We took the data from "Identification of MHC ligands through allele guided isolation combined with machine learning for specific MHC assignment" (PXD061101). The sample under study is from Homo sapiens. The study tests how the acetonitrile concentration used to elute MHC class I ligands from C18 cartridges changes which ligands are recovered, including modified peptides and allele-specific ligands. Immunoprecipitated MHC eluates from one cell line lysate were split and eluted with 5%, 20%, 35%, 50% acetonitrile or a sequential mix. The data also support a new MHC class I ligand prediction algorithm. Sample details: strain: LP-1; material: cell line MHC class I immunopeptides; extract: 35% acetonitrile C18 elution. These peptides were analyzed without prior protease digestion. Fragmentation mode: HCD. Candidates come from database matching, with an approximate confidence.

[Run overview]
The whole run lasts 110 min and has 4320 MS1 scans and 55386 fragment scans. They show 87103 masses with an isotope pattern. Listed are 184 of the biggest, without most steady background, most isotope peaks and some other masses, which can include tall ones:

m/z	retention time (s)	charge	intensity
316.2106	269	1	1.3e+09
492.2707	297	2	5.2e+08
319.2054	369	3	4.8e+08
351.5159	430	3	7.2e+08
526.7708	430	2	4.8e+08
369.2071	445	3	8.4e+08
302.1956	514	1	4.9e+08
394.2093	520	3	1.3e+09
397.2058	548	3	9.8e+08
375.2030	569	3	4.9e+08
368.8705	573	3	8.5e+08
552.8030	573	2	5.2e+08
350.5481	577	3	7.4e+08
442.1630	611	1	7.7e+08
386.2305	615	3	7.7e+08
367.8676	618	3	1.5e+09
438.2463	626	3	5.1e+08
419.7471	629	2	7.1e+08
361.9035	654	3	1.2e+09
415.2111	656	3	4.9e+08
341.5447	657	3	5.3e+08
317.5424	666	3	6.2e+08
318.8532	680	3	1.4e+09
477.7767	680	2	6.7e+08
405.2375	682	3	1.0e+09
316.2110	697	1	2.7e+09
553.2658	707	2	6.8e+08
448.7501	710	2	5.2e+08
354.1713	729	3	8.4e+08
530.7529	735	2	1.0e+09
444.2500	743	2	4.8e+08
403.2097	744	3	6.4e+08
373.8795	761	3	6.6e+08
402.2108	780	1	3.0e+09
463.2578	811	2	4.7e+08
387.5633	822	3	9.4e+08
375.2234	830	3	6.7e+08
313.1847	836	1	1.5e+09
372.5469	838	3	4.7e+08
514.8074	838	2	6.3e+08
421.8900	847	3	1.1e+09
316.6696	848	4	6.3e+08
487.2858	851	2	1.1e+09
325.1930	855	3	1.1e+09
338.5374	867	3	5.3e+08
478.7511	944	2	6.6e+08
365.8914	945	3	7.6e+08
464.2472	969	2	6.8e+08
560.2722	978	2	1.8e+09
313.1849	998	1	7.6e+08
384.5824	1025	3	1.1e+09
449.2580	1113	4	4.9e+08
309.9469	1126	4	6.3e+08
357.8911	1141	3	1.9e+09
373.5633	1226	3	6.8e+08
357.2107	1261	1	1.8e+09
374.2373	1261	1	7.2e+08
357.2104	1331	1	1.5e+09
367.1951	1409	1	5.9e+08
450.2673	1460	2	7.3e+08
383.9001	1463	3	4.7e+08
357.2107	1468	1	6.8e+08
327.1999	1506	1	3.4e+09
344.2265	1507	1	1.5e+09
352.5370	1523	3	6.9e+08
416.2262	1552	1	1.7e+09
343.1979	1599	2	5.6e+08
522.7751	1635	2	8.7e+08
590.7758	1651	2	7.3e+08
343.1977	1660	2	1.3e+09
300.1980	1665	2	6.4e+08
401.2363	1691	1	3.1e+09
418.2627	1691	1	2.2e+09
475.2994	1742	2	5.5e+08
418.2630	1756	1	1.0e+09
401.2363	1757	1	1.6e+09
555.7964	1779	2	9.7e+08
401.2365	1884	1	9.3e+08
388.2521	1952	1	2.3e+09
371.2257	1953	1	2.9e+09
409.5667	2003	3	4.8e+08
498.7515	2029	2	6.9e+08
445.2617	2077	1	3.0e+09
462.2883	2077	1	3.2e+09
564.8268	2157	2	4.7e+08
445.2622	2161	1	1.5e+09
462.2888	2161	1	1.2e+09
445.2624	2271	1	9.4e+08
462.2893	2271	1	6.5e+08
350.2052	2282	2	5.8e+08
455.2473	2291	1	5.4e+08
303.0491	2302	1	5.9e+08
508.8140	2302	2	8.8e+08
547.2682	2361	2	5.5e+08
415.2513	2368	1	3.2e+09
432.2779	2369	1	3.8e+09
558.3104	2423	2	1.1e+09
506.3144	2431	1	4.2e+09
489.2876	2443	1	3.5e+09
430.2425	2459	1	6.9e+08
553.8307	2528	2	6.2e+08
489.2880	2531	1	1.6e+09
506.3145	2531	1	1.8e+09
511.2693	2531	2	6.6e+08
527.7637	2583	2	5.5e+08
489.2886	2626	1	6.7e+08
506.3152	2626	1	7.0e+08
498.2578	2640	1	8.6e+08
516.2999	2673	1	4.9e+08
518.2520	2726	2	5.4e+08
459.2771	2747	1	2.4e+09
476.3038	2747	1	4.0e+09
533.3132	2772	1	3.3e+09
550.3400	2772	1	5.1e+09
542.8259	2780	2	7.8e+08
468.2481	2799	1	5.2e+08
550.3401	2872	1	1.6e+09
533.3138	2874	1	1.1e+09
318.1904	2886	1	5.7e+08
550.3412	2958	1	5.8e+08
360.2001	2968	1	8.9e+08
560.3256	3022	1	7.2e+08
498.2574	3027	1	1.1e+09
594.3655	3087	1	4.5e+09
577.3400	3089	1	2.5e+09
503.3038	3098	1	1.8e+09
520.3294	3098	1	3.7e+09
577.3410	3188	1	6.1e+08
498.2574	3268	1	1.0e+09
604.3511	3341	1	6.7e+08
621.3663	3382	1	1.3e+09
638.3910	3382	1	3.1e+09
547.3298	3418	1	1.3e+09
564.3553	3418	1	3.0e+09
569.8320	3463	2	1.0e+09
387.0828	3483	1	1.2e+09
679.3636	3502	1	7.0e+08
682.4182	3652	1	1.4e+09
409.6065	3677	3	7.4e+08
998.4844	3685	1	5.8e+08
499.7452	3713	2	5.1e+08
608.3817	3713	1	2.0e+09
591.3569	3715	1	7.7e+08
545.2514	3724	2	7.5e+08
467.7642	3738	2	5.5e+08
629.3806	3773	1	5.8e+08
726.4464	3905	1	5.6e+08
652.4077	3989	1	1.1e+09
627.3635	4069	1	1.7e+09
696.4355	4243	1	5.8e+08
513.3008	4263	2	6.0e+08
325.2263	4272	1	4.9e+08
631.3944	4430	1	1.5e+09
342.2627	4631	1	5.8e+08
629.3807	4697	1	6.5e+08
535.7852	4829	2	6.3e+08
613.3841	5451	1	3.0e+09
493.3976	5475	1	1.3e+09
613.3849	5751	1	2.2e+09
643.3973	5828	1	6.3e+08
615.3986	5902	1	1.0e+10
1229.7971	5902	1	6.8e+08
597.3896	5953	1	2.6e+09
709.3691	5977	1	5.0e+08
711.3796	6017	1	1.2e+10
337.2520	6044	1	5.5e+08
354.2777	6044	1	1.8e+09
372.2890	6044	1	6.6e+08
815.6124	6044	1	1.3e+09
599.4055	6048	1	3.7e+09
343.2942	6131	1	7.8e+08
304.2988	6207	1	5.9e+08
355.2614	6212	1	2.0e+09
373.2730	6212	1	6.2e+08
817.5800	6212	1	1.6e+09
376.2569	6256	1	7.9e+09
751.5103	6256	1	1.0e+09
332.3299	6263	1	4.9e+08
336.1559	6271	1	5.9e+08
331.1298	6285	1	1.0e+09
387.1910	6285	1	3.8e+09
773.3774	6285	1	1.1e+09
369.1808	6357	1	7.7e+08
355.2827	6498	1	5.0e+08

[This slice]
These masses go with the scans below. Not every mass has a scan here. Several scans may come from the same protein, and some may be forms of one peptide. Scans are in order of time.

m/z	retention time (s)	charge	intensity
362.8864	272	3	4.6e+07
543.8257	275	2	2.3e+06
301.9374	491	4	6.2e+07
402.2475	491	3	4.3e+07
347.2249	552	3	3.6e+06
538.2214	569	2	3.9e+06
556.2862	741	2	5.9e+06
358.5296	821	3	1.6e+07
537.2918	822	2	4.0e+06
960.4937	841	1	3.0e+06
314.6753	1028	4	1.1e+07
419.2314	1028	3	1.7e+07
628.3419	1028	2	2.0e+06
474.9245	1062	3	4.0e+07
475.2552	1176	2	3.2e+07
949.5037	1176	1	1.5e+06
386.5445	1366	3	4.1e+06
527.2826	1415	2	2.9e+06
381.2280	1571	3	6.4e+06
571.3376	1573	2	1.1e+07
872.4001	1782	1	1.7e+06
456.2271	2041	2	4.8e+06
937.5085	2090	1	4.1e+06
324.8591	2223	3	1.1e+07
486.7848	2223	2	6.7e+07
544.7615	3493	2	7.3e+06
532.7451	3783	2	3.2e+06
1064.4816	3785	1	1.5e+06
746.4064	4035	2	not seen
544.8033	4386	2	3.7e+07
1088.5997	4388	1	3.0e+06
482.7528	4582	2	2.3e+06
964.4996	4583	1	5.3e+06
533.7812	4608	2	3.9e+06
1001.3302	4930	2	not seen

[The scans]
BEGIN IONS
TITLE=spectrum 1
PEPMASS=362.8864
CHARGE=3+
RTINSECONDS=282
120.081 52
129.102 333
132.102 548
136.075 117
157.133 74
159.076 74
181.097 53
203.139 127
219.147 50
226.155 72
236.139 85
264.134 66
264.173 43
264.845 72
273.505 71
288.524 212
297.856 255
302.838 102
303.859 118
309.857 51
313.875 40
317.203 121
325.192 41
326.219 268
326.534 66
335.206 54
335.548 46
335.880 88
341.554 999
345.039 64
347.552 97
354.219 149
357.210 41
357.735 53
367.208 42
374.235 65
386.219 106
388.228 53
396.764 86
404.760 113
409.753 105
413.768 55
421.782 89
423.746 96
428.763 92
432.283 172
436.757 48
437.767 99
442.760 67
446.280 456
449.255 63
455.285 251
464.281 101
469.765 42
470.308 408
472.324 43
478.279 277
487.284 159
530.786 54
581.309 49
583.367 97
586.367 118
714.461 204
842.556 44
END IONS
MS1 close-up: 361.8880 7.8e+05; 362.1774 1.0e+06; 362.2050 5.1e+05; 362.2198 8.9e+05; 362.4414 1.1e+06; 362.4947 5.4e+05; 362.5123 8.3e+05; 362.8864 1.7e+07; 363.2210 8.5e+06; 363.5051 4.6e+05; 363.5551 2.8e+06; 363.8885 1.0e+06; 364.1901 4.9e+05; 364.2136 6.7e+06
Match: M(ox)PKKNRIAI
Certainty: near certain, 99%
Source protein: Small ribosomal subunit protein eS10 (RPS10, P46783) (or a close relative)
Labelled peaks: 132.102 = y1; 203.139 = y2; 472.324 = y4; 586.367 = y5; 714.461 = y6; 357.735 = y6++; 842.556 = y7; 421.782 = y7++; 470.308 = y8++; 313.875 = y8+++; 386.219 = b6++; 442.760 = b7++; 478.279 = b8++; 181.097 = b2-CH4SO; 469.765 = b8-NH3++; 341.554 = precursor-CH4SO+++; 357.210 = precursor-NH3+++

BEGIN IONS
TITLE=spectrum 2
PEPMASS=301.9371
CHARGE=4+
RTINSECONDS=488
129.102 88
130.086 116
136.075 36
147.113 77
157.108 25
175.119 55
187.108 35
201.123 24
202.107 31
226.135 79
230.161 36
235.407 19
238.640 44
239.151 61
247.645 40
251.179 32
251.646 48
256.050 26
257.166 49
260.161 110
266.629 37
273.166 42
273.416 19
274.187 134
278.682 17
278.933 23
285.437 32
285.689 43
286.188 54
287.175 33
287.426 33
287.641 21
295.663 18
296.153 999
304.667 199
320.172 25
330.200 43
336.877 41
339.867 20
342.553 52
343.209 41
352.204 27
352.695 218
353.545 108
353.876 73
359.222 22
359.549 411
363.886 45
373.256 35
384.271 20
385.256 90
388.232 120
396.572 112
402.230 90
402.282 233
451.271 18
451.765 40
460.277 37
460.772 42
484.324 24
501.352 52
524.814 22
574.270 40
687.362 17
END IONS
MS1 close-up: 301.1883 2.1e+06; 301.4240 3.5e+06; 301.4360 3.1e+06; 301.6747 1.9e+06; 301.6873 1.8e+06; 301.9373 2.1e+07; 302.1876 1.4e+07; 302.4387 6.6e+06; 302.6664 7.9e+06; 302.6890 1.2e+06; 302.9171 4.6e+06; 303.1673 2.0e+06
Match: RYRDIVVRK
Certainty: near certain, 99%
Source protein: Chromodomain Y-like protein (CDYL, Q9Y232)
Labelled peaks: 147.113 = y1; 402.282 = y3; 501.352 = y4; 251.179 = y4++; 524.814 = y8++; 320.172 = b2; 238.640 = b3++; 296.153 = b4++; 352.695 = b5++; 402.230 = b6++; 451.765 = b7++; 353.545 = b8+++; 129.102 = y1-H2O; 130.086 = y1-NH3; 286.188 = y2-NH3; 384.271 = y3-H2O; 385.256 = y3-NH3; 484.324 = y4-NH3; 574.270 = b4-NH3; 287.641 = b4-NH3++; 687.362 = b5-NH3; 136.075 = immonium Y

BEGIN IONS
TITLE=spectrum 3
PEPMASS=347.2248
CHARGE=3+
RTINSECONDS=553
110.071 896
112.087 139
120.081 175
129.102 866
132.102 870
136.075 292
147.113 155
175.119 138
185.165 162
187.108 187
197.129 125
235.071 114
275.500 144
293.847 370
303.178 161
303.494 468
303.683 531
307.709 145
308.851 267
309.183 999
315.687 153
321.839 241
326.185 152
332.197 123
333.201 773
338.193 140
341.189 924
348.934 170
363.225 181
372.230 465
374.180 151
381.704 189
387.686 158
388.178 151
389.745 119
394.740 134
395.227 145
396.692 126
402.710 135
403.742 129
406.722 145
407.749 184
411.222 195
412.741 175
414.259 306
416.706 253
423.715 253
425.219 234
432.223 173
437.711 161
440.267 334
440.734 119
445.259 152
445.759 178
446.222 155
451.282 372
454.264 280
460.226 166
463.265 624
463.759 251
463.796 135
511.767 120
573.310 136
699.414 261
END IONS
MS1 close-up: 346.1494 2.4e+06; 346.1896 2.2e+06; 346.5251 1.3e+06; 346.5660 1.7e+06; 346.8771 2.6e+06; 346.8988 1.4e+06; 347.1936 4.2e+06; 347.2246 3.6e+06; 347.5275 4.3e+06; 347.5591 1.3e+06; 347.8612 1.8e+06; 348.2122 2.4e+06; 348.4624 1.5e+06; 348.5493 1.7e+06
Match: IVKDLAKPR
Certainty: very likely, 85%
Source protein: Prolyl 4-hydroxylase subunit alpha-1 (P4HA1, P13674)
Labelled peaks: 175.119 = y1; 699.414 = y6; 414.259 = y7++; 463.796 = y8++; 185.165 = a2; 112.087 = immonium R-NH3

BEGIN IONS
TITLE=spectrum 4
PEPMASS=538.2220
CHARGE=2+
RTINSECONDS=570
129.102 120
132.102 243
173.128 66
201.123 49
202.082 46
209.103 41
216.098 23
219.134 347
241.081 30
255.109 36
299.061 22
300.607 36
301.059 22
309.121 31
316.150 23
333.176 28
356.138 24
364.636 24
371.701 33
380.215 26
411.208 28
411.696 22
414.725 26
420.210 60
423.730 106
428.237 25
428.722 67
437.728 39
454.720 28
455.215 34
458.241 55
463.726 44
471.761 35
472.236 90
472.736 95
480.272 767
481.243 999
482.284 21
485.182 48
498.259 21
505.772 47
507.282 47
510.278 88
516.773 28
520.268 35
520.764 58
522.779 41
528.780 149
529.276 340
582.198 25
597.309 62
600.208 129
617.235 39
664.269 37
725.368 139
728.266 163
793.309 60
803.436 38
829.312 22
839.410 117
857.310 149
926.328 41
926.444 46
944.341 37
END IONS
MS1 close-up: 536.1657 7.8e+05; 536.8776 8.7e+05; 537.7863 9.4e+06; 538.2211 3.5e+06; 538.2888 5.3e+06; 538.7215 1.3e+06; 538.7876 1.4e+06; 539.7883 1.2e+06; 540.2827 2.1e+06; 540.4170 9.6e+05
Match: HAM(ox)EDQESL
Certainty: near certain, 99%
Source protein: Protein phosphatase Slingshot homolog 2 (SSH2, Q76I76)
Labelled peaks: 132.102 = y1; 219.134 = y2; 209.103 = b2; 356.138 = b3; 485.182 = b4; 600.208 = b5; 300.607 = b5++; 728.266 = b6; 364.636 = b6++; 857.310 = b7; 944.341 = b8; 201.123 = y2-H2O; 582.198 = b5-H2O; 664.269 = b6-CH4SO; 793.309 = b7-CH4SO; 926.328 = b8-H2O; 829.312 = a7

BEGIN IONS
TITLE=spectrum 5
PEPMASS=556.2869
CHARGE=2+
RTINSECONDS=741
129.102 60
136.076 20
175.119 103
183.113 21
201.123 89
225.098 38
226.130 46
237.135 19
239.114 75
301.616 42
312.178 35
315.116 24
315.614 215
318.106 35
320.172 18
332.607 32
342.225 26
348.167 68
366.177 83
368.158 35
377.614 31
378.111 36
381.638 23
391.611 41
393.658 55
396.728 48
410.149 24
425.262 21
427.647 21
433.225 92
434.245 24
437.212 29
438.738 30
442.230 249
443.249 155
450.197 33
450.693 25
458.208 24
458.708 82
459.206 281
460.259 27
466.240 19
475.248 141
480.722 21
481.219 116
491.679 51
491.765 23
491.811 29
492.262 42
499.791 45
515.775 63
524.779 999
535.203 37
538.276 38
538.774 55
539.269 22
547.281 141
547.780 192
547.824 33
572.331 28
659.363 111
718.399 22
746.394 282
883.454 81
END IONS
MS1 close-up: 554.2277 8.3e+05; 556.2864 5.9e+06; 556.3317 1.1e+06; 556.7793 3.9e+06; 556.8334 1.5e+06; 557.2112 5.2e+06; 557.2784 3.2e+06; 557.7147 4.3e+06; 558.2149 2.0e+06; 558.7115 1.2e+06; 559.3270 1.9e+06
Match: EVHSSFIHR
Certainty: near certain, 99%
Source protein: Bone morphogenetic protein 7 (BMP7, P18075)
Labelled peaks: 175.119 = y1; 312.178 = y2; 425.262 = y3; 572.331 = y4; 659.363 = y5; 746.394 = y6; 883.454 = y7; 442.230 = y7++; 491.765 = y8++; 366.177 = b3; 433.225 = y7-H2O++; 348.167 = b3-H2O; 201.123 = a2; 547.281 = precursor-H2O++; 547.780 = precursor-H2O++ isotope

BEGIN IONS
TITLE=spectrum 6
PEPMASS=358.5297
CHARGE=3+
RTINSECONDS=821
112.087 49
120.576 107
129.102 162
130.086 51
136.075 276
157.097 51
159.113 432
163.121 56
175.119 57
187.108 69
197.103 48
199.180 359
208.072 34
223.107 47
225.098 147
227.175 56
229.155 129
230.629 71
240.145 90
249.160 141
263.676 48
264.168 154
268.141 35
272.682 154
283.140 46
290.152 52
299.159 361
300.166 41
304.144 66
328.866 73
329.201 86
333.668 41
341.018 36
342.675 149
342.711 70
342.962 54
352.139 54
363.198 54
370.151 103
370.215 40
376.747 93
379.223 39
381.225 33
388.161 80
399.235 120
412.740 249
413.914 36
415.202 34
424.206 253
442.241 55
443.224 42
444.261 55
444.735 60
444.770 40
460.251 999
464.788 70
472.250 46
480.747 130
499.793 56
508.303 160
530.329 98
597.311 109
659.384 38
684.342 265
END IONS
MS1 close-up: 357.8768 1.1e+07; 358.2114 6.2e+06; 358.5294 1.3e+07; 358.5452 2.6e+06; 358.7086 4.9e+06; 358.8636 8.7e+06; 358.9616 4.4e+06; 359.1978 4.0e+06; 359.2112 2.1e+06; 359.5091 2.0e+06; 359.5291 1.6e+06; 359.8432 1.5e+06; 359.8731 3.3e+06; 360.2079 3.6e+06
Match: LLYSHPTSR
Certainty: near certain, 99%
Source protein: Sialidase-3 (NEU3, Q9UQ49)
Labelled peaks: 175.119 = y1; 363.198 = y3; 460.251 = y4; 230.629 = y4++; 597.311 = y5; 299.159 = y5++; 684.342 = y6; 342.675 = y6++; 424.206 = y7++; 283.140 = y7+++; 480.747 = y8++; 227.175 = b2; 442.241 = y4-H2O; 443.224 = y4-NH3; 290.152 = y5-H2O++; 333.668 = y6-H2O++; 415.202 = y7-H2O++; 199.180 = a2; 197.103 = int(SH-CO); 225.098 = int(SH); 370.151 = int(YSH-H2O); 388.161 = int(YSH); 112.087 = immonium R-NH3; 136.075 = immonium Y

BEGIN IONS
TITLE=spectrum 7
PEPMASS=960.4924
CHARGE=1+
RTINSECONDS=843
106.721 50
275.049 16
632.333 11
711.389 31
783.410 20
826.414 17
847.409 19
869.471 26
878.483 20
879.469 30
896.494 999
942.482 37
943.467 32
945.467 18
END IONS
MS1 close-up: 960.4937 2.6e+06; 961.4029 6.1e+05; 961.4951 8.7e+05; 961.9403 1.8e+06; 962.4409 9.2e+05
Match: APSRNGM(ox)VL
Certainty: toss-up, 60%
Source protein: Large ribosomal subunit protein eL13 (RPL13, P26373), if the peptide is right
Labelled peaks: 896.494 = precursor-CH4SO; 942.482 = precursor-H2O; 943.467 = precursor-NH3

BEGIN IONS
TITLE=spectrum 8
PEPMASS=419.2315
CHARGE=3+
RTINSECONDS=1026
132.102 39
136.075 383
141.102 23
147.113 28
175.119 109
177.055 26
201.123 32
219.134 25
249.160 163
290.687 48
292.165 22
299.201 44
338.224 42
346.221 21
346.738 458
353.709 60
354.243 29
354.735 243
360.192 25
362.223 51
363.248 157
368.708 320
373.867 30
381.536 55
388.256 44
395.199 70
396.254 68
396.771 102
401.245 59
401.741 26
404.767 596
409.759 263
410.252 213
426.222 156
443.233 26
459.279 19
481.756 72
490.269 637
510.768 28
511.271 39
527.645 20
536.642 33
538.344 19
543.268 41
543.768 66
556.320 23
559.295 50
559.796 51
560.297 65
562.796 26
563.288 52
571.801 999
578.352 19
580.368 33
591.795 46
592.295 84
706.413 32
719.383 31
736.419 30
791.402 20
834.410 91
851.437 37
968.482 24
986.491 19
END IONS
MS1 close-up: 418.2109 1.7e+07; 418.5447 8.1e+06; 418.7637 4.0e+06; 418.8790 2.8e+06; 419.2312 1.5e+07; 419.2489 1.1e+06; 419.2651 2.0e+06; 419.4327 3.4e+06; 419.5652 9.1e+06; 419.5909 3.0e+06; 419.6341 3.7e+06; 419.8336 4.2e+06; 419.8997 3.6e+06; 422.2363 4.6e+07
Match: IYKDYIRER
Certainty: near certain, 99%
Source protein: Bone morphogenetic protein 7 (BMP7, P18075)
Labelled peaks: 175.119 = y1; 368.708 = y5++; 851.437 = y6; 426.222 = y6++; 490.269 = y7++; 571.801 = y8++; 381.536 = y8+++; 443.233 = y3-NH3; 556.320 = y4-NH3; 719.383 = y5-NH3; 360.192 = y5-NH3++; 834.410 = y6-NH3; 481.756 = y7-NH3++; 562.796 = y8-H2O++; 563.288 = y8-NH3++; 249.160 = a2; 292.165 = int(YK); 136.075 = immonium Y

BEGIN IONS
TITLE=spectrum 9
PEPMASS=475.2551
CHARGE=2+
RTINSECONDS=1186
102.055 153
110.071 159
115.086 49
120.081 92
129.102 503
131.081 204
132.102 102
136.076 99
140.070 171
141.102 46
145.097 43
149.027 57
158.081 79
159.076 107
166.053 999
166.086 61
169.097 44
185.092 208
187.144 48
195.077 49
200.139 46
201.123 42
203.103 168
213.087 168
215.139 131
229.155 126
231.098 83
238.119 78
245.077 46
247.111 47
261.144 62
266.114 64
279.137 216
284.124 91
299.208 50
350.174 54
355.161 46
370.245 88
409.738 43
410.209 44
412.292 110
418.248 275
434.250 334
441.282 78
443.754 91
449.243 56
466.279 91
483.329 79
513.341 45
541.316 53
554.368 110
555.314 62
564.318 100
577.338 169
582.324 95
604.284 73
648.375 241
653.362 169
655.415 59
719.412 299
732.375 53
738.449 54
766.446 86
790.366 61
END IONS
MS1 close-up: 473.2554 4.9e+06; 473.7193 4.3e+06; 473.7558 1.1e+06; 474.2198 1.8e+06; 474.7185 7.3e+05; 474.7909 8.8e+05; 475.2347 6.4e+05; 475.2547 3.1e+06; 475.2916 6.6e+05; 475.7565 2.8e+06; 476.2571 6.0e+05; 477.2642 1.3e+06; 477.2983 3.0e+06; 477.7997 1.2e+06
Match: ETAAKVALM(ox)
Certainty: near certain, 99%
Source protein: AN1-type zinc finger protein 1 (ZFAND1, Q8TCF1)
Labelled peaks: 166.053 = y1; 279.137 = y2; 350.174 = y3; 449.243 = y4; 577.338 = y5; 648.375 = y6; 719.412 = y7; 231.098 = b2; 215.139 = y2-CH4SO; 513.341 = y5-CH4SO; 655.415 = y7-CH4SO; 213.087 = b2-H2O; 284.124 = b3-H2O; 355.161 = b4-H2O; 582.324 = b6-H2O; 653.362 = b7-H2O; 766.446 = b8-H2O; 102.055 = a1; 203.103 = a2; 299.208 = int(AKV); 370.245 = int(AAKV); 412.292 = int(KVAL)

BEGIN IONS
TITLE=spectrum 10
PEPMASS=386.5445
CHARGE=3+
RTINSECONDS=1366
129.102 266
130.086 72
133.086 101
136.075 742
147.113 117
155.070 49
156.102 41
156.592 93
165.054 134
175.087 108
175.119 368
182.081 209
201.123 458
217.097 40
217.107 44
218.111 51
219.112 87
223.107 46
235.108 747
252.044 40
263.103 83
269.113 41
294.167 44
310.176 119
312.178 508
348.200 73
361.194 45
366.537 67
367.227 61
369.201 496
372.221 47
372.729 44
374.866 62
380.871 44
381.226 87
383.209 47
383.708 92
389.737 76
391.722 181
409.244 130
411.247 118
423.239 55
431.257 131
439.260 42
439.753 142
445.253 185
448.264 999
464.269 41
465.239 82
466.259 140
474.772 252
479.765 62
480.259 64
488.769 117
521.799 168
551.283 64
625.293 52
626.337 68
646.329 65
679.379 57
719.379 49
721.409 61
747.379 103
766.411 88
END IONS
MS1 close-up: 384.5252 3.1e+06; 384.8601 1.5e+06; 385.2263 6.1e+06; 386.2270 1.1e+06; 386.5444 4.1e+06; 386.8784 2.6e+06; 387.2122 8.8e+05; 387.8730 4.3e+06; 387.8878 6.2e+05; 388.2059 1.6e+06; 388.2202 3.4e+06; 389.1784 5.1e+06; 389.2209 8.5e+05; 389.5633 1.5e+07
Match: DFLRNTVHR
Certainty: near certain, 99%
Source protein: Pseudouridylate synthase RPUSD2 (RPUSD2, Q8IZ73)
Labelled peaks: 175.119 = y1; 312.178 = y2; 156.592 = y2++; 411.247 = y3; 626.337 = y5; 391.722 = y6++; 448.264 = y7++; 521.799 = y8++; 348.200 = y8+++; 263.103 = b2; 646.329 = b5; 747.379 = b6; 294.167 = y2-H2O; 383.209 = y6-NH3++; 439.260 = y7-H2O++; 439.753 = y7-NH3++; 235.108 = a2; 719.379 = a6; 380.871 = precursor-NH3+++; 201.123 = int(TV)

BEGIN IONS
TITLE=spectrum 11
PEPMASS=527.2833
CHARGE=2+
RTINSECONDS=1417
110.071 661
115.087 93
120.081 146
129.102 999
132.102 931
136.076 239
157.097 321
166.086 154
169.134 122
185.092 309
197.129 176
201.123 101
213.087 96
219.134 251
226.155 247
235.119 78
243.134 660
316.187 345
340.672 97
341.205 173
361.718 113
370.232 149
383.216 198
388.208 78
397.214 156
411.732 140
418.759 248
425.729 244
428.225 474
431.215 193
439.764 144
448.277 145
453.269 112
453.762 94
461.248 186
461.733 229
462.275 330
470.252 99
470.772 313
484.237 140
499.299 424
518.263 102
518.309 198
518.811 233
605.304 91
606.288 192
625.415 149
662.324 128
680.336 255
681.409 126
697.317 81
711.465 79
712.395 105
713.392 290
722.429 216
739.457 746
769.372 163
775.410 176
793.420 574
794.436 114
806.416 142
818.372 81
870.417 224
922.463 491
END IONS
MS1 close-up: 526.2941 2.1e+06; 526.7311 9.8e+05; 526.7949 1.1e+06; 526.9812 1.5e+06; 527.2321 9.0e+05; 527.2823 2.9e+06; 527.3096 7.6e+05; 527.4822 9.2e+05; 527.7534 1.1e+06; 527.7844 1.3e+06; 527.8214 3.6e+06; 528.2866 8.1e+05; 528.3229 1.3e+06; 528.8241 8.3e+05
Match: KPHTESLEL
Certainty: near certain, 98%
Source protein: Extended synaptotagmin-1 (ESYT1, Q9BSJ8)
Labelled peaks: 132.102 = y1; 226.155 = b2; 680.336 = b6; 340.672 = b6++; 793.420 = b7; 397.214 = b7++; 922.463 = b8; 461.733 = b8++; 243.134 = y2-H2O; 662.324 = b6-H2O; 775.410 = b7-H2O; 388.208 = b7-H2O++; 431.215 = int(TESL); 110.071 = immonium H

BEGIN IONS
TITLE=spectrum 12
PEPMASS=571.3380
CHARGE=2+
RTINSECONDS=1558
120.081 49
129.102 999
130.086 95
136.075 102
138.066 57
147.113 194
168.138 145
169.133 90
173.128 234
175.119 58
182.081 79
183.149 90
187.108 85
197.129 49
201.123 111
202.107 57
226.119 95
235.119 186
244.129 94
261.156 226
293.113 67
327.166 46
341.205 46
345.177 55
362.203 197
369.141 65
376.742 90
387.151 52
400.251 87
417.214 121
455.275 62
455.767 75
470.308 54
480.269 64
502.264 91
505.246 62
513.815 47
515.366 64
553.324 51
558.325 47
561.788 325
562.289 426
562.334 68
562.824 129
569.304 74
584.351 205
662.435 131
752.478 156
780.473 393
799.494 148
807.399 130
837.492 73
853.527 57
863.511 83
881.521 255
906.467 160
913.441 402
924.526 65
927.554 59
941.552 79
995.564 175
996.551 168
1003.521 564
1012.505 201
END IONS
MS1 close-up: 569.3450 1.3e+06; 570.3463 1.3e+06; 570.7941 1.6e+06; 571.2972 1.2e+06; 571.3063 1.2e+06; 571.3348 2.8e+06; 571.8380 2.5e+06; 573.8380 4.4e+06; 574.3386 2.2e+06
Match: SILRNPVTNK
Certainty: near certain, 99%
Source protein: U2 small nuclear ribonucleoprotein A' (SNRPA1, P09661)
Labelled peaks: 147.113 = y1; 261.156 = y2; 362.203 = y3; 558.325 = y5; 941.552 = y8; 201.123 = b2; 470.308 = b4; 584.351 = b5; 341.205 = b6++; 780.473 = b7; 881.521 = b8; 995.564 = b9; 129.102 = y1-H2O; 130.086 = y1-NH3; 244.129 = y2-NH3; 345.177 = y3-NH3; 924.526 = y8-NH3; 863.511 = b8-H2O; 173.128 = a2; 752.478 = a7; 853.527 = a8; 562.334 = precursor-H2O++; 562.824 = precursor-NH3++

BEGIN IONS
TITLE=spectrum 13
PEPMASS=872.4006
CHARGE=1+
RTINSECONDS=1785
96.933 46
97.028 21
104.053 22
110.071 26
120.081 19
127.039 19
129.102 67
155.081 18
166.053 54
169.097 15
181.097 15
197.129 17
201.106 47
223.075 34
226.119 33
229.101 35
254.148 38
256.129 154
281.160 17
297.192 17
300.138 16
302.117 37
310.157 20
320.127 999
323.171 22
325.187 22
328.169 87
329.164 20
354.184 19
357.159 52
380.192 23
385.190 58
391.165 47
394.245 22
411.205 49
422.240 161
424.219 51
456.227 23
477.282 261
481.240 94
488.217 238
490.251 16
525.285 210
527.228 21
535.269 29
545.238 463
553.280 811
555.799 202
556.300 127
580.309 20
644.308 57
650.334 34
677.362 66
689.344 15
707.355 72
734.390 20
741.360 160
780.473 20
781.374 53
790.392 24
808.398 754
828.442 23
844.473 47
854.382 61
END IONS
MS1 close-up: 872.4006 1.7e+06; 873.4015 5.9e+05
Match: MPVGPAPGM(ox)
Certainty: near certain, 99%
Source protein: U1 small nuclear ribonucleoprotein C (SNRPC, P09234)
Labelled peaks: 166.053 = y1; 223.075 = y2; 320.127 = y3; 391.165 = y4; 488.217 = y5; 545.238 = y6; 644.308 = y7; 741.360 = y8; 229.101 = b2; 328.169 = b3; 385.190 = b4; 553.280 = b6; 650.334 = b7; 707.355 = b8; 256.129 = y3-CH4SO; 302.117 = y3-H2O; 424.219 = y5-CH4SO; 481.240 = y6-CH4SO; 580.309 = y7-CH4SO; 677.362 = y8-CH4SO; 535.269 = b6-H2O; 689.344 = b8-H2O; 201.106 = a2; 525.285 = a6; 808.398 = precursor-CH4SO; 854.382 = precursor-H2O; 155.081 = int(GP); 169.097 = int(PA); 197.129 = int(PV); 226.119 = int(GPA); 254.148 = int(PVG); 323.171 = int(GPAP); 325.187 = int(VGPA); 422.240 = int(PVGPA); 104.053 = immonium M

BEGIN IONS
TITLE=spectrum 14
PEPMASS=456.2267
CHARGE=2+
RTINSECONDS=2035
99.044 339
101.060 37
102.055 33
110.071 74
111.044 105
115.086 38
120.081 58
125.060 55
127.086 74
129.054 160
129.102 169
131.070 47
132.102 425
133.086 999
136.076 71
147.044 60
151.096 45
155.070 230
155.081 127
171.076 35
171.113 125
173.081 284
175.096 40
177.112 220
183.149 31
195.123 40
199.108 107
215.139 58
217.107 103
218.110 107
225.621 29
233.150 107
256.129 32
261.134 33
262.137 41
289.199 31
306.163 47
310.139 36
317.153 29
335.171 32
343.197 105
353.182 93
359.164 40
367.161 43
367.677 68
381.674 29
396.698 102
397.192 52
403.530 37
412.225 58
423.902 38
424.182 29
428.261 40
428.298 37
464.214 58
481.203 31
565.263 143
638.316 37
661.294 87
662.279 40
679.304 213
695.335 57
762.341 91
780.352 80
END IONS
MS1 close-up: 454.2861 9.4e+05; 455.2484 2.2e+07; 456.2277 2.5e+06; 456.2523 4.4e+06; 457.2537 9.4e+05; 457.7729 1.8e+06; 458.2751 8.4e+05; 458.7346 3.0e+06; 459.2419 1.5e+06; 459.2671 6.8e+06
Match: TPGPPDNTL
Certainty: near certain, 99%
Source protein: tRNA (uracil-5-)-methyltransferase homolog A (TRMT2A, Q8IZ69)
Labelled peaks: 132.102 = y1; 233.150 = y2; 199.108 = b2; 256.129 = b3; 353.182 = b4; 565.263 = b6; 679.304 = b7; 780.352 = b8; 215.139 = y2-H2O; 638.316 = y6-H2O; 695.335 = y7-H2O; 335.171 = b4-H2O; 661.294 = b7-H2O; 662.279 = b7-NH3; 762.341 = b8-H2O; 171.113 = a2; 310.139 = int(PPD); 367.161 = int(GPPD); 424.182 = int(PPDN); 464.214 = int(PGPPD)

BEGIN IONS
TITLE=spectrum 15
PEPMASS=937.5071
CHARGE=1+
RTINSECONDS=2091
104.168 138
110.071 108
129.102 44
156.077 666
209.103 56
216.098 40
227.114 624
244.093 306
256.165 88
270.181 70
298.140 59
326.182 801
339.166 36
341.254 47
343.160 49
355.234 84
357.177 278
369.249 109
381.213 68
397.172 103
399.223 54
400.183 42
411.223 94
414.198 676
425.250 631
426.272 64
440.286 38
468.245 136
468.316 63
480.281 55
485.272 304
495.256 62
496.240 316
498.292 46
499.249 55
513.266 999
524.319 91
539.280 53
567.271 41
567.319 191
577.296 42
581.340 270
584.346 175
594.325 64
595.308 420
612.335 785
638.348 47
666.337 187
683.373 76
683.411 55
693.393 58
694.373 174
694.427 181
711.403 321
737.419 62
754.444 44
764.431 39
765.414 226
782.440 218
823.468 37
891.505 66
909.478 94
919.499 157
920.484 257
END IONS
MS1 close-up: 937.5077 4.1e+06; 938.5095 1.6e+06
Match: NELGVVVAH
Certainty: near certain, 99%
Source protein: Exosome complex component CSL4 (EXOSC1, Q9Y3B2)
Labelled peaks: 156.077 = y1; 227.114 = y2; 326.182 = y3; 425.250 = y4; 524.319 = y5; 581.340 = y6; 694.427 = y7; 823.468 = y8; 244.093 = b2; 357.177 = b3; 414.198 = b4; 513.266 = b5; 612.335 = b6; 711.403 = b7; 782.440 = b8; 209.103 = y2-H2O; 397.172 = b4-NH3; 495.256 = b5-H2O; 496.240 = b5-NH3; 594.325 = b6-H2O; 595.308 = b6-NH3; 693.393 = b7-H2O; 694.373 = b7-NH3; 764.431 = b8-H2O; 765.414 = b8-NH3; 216.098 = a2; 485.272 = a5; 683.411 = a7; 754.444 = a8; 919.499 = precursor-H2O; 920.484 = precursor-NH3; 256.165 = int(GVV); 270.181 = int(LGV); 355.234 = int(GVVV); 369.249 = int(LGVV); 399.223 = int(ELGV); 110.071 = immonium H

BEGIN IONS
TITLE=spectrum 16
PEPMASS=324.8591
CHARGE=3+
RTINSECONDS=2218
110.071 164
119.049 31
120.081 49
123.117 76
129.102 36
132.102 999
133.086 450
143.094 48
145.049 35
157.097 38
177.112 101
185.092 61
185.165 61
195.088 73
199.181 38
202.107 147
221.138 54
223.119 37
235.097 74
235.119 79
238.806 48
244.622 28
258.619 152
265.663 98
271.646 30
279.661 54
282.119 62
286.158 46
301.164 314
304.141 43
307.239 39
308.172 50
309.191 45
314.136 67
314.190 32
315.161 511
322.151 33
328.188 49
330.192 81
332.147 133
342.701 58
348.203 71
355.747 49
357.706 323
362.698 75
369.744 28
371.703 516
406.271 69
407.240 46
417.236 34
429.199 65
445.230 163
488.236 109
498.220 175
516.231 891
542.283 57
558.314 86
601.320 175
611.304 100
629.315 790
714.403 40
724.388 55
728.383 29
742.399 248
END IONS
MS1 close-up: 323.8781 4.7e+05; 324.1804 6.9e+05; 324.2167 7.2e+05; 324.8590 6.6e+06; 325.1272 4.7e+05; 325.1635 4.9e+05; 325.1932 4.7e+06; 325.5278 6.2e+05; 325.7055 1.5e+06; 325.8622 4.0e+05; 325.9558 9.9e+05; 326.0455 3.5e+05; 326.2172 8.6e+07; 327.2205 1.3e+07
Match: SPHGHILVL
Certainty: very likely, 95%
Source protein: Eukaryotic translation initiation factor 2A (EIF2A, Q9BY44)
Labelled peaks: 132.102 = y1; 185.092 = b2; 322.151 = b3; 516.231 = b5; 258.619 = b5++; 629.315 = b6; 315.161 = b6++; 742.399 = b7; 371.703 = b7++; 304.141 = b3-H2O; 498.220 = b5-H2O; 611.304 = b6-H2O; 724.388 = b7-H2O; 362.698 = b7-H2O++; 157.097 = a2; 488.236 = a5; 601.320 = a6; 714.403 = a7; 195.088 = int(HG); 235.119 = int(PH); 308.172 = int(GHI); 332.147 = int(HGH); 429.199 = int(PHGH); 445.230 = int(HGHI); 542.283 = int(PHGHI); 110.071 = immonium H

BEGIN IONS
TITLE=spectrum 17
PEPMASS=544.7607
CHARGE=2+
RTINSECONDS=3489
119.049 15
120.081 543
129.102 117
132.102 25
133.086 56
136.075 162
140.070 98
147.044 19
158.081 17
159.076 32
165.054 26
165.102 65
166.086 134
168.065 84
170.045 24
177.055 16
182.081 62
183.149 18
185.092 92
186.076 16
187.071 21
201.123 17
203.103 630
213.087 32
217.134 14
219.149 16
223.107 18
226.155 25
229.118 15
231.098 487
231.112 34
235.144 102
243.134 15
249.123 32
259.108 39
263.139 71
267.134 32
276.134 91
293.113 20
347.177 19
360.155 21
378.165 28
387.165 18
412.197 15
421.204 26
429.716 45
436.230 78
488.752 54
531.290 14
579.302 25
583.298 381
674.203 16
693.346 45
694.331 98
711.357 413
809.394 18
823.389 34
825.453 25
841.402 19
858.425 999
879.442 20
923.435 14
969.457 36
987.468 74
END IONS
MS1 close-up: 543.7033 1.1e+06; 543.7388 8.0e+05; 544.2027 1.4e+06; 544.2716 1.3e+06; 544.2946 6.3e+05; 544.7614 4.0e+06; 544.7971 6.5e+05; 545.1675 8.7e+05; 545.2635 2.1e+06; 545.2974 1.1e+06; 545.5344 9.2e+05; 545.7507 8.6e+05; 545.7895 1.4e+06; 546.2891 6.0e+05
Match: TEFQFRGGF
Certainty: near certain, 99%
Source protein: Small ribosomal subunit protein eS10 (RPS10, P46783)
Labelled peaks: 166.086 = y1; 223.107 = y2; 436.230 = y4; 583.298 = y5; 711.357 = y6; 858.425 = y7; 429.716 = y7++; 987.468 = y8; 231.098 = b2; 378.165 = b3; 809.394 = b6; 923.435 = b8; 694.331 = y6-NH3; 841.402 = y7-NH3; 421.204 = y7-NH3++; 969.457 = y8-H2O; 213.087 = b2-H2O; 360.155 = b3-H2O; 203.103 = a2; 276.134 = int(FQ); 579.302 = int(FQFR); 120.081 = immonium F

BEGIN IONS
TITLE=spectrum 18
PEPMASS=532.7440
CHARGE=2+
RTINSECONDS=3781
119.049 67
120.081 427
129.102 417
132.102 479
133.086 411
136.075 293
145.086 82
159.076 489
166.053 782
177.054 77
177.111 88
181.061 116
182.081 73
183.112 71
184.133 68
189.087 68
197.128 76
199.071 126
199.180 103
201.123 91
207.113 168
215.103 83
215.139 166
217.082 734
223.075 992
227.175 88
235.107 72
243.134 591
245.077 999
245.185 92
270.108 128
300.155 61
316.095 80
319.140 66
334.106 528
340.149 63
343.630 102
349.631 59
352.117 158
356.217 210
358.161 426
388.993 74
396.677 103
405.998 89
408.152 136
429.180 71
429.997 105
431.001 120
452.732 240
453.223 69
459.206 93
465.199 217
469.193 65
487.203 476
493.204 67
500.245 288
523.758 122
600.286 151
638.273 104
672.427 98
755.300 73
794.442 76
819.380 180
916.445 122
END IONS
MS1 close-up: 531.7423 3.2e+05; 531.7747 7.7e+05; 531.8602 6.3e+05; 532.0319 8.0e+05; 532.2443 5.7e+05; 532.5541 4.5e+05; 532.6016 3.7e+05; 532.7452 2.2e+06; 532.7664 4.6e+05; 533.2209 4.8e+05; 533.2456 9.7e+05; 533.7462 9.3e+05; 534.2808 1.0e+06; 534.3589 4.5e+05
Match: DELEIIEGM(ox)
Certainty: near certain, 99%
Source protein: 60 kDa heat shock protein, mitochondrial (HSPD1, P10809)
Labelled peaks: 166.053 = y1; 223.075 = y2; 352.117 = y3; 465.199 = y4; 245.077 = b2; 358.161 = b3; 487.203 = b4; 600.286 = b5; 159.076 = y2-CH4SO; 334.106 = y3-H2O; 340.149 = b3-H2O; 469.193 = b4-H2O; 217.082 = a2; 459.206 = a4; 199.180 = int(II-CO); 215.139 = int(EL-CO); 227.175 = int(II); 243.134 = int(EL); 300.155 = int(IEG); 356.217 = int(LEI)

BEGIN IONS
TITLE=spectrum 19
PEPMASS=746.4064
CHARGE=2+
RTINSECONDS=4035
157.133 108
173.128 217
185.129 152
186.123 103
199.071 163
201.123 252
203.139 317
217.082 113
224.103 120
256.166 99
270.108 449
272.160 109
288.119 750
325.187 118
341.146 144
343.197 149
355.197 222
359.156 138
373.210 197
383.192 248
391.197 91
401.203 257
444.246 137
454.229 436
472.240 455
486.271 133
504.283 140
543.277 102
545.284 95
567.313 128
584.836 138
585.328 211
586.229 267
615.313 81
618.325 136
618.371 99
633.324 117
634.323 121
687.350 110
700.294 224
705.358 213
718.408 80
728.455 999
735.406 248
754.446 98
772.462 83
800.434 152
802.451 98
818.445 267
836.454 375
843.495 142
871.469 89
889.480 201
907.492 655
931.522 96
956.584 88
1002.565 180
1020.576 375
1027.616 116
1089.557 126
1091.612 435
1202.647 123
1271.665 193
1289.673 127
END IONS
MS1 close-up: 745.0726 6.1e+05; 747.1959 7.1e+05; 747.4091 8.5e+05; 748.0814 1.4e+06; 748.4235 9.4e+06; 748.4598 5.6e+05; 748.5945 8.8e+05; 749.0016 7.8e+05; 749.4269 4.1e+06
Match: ESAIAIATGKM(ox)LSLA
Certainty: near certain, 99%
Source protein: Pro-cathepsin H (CTSH, P09668)
Labelled peaks: 203.139 = y2; 735.406 = y7; 836.454 = y8; 907.492 = y9; 1020.576 = y10; 1091.612 = y11; 217.082 = b2; 288.119 = b3; 401.203 = b4; 472.240 = b5; 585.328 = b6; 1089.557 = b11; 545.284 = b11++; 1202.647 = b12; 1289.673 = b13; 185.129 = y2-H2O; 272.160 = y3-H2O; 772.462 = y8-CH4SO; 818.445 = y8-H2O; 843.495 = y9-CH4SO; 889.480 = y9-H2O; 1002.565 = y10-H2O; 1027.616 = y11-CH4SO; 199.071 = b2-H2O; 270.108 = b3-H2O; 383.192 = b4-H2O; 454.229 = b5-H2O; 567.313 = b6-H2O; 1271.665 = b13-H2O; 373.210 = a4; 444.246 = a5; 173.128 = int(LS-CO); 186.123 = int(GK); 201.123 = int(LS); 256.166 = int(AIA); 343.197 = int(SAIA)

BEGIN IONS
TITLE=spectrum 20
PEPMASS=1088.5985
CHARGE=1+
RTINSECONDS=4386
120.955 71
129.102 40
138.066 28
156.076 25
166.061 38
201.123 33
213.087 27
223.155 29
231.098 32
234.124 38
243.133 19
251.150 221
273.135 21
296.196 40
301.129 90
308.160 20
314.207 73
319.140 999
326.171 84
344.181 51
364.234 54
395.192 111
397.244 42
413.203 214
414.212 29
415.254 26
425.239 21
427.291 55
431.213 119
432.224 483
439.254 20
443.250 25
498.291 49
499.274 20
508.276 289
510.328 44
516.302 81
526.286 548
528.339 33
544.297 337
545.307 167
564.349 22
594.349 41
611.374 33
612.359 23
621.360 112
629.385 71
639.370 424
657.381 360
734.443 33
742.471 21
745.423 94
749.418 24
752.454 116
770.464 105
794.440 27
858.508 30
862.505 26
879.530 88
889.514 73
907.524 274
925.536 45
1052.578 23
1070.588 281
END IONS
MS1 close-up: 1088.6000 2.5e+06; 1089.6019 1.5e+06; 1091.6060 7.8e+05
Match: ETISLIIHY
Certainty: near certain, 99%
Source protein: AP-2 complex subunit alpha-1 (AP2A1, O95782)
Labelled peaks: 319.140 = y2; 432.224 = y3; 545.307 = y4; 745.423 = y6; 858.508 = y7; 231.098 = b2; 344.181 = b3; 431.213 = b4; 544.297 = b5; 657.381 = b6; 770.464 = b7; 907.524 = b8; 301.129 = y2-H2O; 414.212 = y3-H2O; 413.203 = b4-H2O; 526.286 = b5-H2O; 639.370 = b6-H2O; 752.454 = b7-H2O; 889.514 = b8-H2O; 516.302 = a5; 629.385 = a6; 742.471 = a7; 879.530 = a8; 1070.588 = precursor-H2O; 201.123 = int(IS); 223.155 = int(IH-CO); 251.150 = int(IH); 296.196 = int(ISL-H2O); 314.207 = int(ISL); 364.234 = int(IIH); 415.254 = int(TISL); 427.291 = int(ISLI)

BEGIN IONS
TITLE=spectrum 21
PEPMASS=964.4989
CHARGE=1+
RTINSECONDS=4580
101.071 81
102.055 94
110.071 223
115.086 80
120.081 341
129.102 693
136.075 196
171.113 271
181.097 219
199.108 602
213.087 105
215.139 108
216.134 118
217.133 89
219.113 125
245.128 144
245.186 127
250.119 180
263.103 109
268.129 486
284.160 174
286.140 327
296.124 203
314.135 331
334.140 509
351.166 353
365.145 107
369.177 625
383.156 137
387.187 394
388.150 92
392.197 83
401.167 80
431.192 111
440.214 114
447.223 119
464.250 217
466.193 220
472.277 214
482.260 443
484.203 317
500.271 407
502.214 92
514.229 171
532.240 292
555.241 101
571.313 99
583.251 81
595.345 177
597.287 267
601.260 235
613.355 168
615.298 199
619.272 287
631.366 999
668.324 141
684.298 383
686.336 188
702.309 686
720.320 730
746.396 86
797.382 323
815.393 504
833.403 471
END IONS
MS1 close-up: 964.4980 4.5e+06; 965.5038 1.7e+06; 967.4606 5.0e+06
Match: AFDPTSTLL
Certainty: near certain, 99%
Source protein: Transducin beta-like protein 3 (TBL3, Q12788)
Labelled peaks: 245.186 = y2; 631.366 = y6; 746.396 = y7; 219.113 = b2; 334.140 = b3; 431.192 = b4; 532.240 = b5; 619.272 = b6; 720.320 = b7; 833.403 = b8; 613.355 = y6-H2O; 514.229 = b5-H2O; 601.260 = b6-H2O; 702.309 = b7-H2O; 815.393 = b8-H2O; 268.129 = int(PTS-H2O); 286.140 = int(PTS); 296.124 = int(DPT-H2O); 314.135 = int(DPT); 387.187 = int(PTST); 401.167 = int(DPTS); 500.271 = int(PTSTL); 120.081 = immonium F

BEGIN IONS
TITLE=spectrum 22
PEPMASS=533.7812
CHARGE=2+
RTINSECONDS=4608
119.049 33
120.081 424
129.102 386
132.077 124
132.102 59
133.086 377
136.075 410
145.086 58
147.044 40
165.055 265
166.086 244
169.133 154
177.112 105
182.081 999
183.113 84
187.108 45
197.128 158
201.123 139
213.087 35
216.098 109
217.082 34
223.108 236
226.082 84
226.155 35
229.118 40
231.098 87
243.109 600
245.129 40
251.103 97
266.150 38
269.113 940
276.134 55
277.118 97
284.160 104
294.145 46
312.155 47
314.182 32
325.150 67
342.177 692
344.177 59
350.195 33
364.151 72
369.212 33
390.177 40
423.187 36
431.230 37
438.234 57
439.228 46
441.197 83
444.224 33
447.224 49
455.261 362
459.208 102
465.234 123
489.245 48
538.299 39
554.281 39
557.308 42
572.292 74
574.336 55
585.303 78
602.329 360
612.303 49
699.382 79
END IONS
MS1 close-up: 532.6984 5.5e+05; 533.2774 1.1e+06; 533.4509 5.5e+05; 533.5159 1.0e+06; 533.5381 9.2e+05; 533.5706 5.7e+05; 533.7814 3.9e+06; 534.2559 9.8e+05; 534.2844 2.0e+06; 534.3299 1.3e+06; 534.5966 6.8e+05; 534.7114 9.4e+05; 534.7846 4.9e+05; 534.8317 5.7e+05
Match: NQVIFPVSY
Certainty: near certain, 99%
Source protein: N-alpha-acetyltransferase 50 (NAA50, Q9GZZ1)
Labelled peaks: 182.081 = y1; 269.113 = y2; 465.234 = y4; 612.303 = y5; 243.109 = b2; 342.177 = b3; 455.261 = b4; 602.329 = b5; 699.382 = b6; 251.103 = y2-H2O; 447.224 = y4-H2O; 226.082 = b2-NH3; 325.150 = b3-NH3; 438.234 = b4-NH3; 585.303 = b5-NH3; 314.182 = a3; 574.336 = a5; 169.133 = int(PV-CO); 187.108 = int(VS); 197.128 = int(PV); 245.129 = int(FP); 266.150 = int(PVS-H2O); 284.160 = int(PVS); 431.230 = int(FPVS); 120.081 = immonium F; 136.075 = immonium Y

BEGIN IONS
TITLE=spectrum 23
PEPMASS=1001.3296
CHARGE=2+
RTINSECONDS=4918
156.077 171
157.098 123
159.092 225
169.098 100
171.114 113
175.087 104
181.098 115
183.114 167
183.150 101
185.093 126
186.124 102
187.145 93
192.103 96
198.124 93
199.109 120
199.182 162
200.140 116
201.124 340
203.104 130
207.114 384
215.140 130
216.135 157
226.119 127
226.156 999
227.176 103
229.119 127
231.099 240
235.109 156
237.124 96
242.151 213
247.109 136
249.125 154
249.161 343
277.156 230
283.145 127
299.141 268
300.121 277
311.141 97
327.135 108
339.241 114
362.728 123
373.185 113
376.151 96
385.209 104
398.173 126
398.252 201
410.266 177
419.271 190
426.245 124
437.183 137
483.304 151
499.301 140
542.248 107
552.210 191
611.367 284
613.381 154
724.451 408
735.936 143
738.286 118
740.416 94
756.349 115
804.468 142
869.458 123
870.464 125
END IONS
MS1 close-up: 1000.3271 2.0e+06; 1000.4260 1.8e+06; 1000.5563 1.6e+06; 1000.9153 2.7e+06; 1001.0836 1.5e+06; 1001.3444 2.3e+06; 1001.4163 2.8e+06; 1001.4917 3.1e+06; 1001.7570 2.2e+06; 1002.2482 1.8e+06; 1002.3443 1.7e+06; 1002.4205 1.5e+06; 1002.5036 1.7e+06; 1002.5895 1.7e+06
Match: unidentified

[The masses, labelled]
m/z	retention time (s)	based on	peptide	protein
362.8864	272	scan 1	M(ox)PKKNRIAI	RPS10 (or a close relative)
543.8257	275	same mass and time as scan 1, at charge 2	M(ox)PKKNRIAI	RPS10 (or a close relative)
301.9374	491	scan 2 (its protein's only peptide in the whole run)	RYRDIVVRK	CDYL (rests on one peptide)
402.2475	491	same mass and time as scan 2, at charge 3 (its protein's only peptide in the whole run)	RYRDIVVRK	CDYL (rests on one peptide)
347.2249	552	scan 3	IVKDLAKPR	P4HA1
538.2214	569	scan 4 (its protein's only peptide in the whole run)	HAM(ox)EDQESL	SSH2 (rests on one peptide)
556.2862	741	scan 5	EVHSSFIHR	BMP7
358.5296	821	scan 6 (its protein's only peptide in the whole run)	LLYSHPTSR	NEU3 (rests on one peptide)
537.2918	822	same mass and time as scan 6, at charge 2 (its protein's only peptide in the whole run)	LLYSHPTSR	NEU3 (rests on one peptide)
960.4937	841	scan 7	APSRNGM(ox)VL (uncertain)	RPL13, if the peptide is right
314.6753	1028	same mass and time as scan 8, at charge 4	IYKDYIRER	BMP7
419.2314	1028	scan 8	IYKDYIRER	BMP7
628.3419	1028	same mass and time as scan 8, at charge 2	IYKDYIRER	BMP7
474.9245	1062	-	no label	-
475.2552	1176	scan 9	ETAAKVALM(ox)	ZFAND1
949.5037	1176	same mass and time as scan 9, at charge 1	ETAAKVALM(ox)	ZFAND1
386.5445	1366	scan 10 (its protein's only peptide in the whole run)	DFLRNTVHR	RPUSD2 (rests on one peptide)
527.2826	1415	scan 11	KPHTESLEL	ESYT1
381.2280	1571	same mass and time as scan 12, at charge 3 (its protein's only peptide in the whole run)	SILRNPVTNK	SNRPA1 (rests on one peptide)
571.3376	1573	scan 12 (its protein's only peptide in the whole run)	SILRNPVTNK	SNRPA1 (rests on one peptide)
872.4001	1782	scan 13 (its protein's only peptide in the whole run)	MPVGPAPGM(ox)	SNRPC (rests on one peptide)
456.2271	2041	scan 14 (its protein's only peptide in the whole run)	TPGPPDNTL	TRMT2A (rests on one peptide)
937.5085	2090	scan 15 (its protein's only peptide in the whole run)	NELGVVVAH	EXOSC1 (rests on one peptide)
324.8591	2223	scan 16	SPHGHILVL	EIF2A
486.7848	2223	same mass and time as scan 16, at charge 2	SPHGHILVL	EIF2A
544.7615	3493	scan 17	TEFQFRGGF	RPS10
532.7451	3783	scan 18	DELEIIEGM(ox)	HSPD1
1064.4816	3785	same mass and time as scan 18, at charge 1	DELEIIEGM(ox)	HSPD1
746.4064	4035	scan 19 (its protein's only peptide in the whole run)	ESAIAIATGKM(ox)LSLA	CTSH (rests on one peptide)
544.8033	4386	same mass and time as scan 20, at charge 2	ETISLIIHY	AP2A1
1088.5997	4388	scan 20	ETISLIIHY	AP2A1
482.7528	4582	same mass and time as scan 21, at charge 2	AFDPTSTLL	TBL3
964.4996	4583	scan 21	AFDPTSTLL	TBL3
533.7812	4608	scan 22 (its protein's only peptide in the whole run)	NQVIFPVSY	NAA50 (rests on one peptide)
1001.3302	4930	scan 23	no label	-

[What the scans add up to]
- Scans 1 and 17: 2 peptides of Small ribosomal subunit protein eS10 (RPS10, P46783). These scans cover residues 3-11 and 148-156 of its 165 residues. 1 of the peptides could also come from a close relative.
- Scans 5 and 8: 2 peptides of Bone morphogenetic protein 7 (BMP7, P18075). These scans cover residues 36-44 and 176-184 of its 431 residues.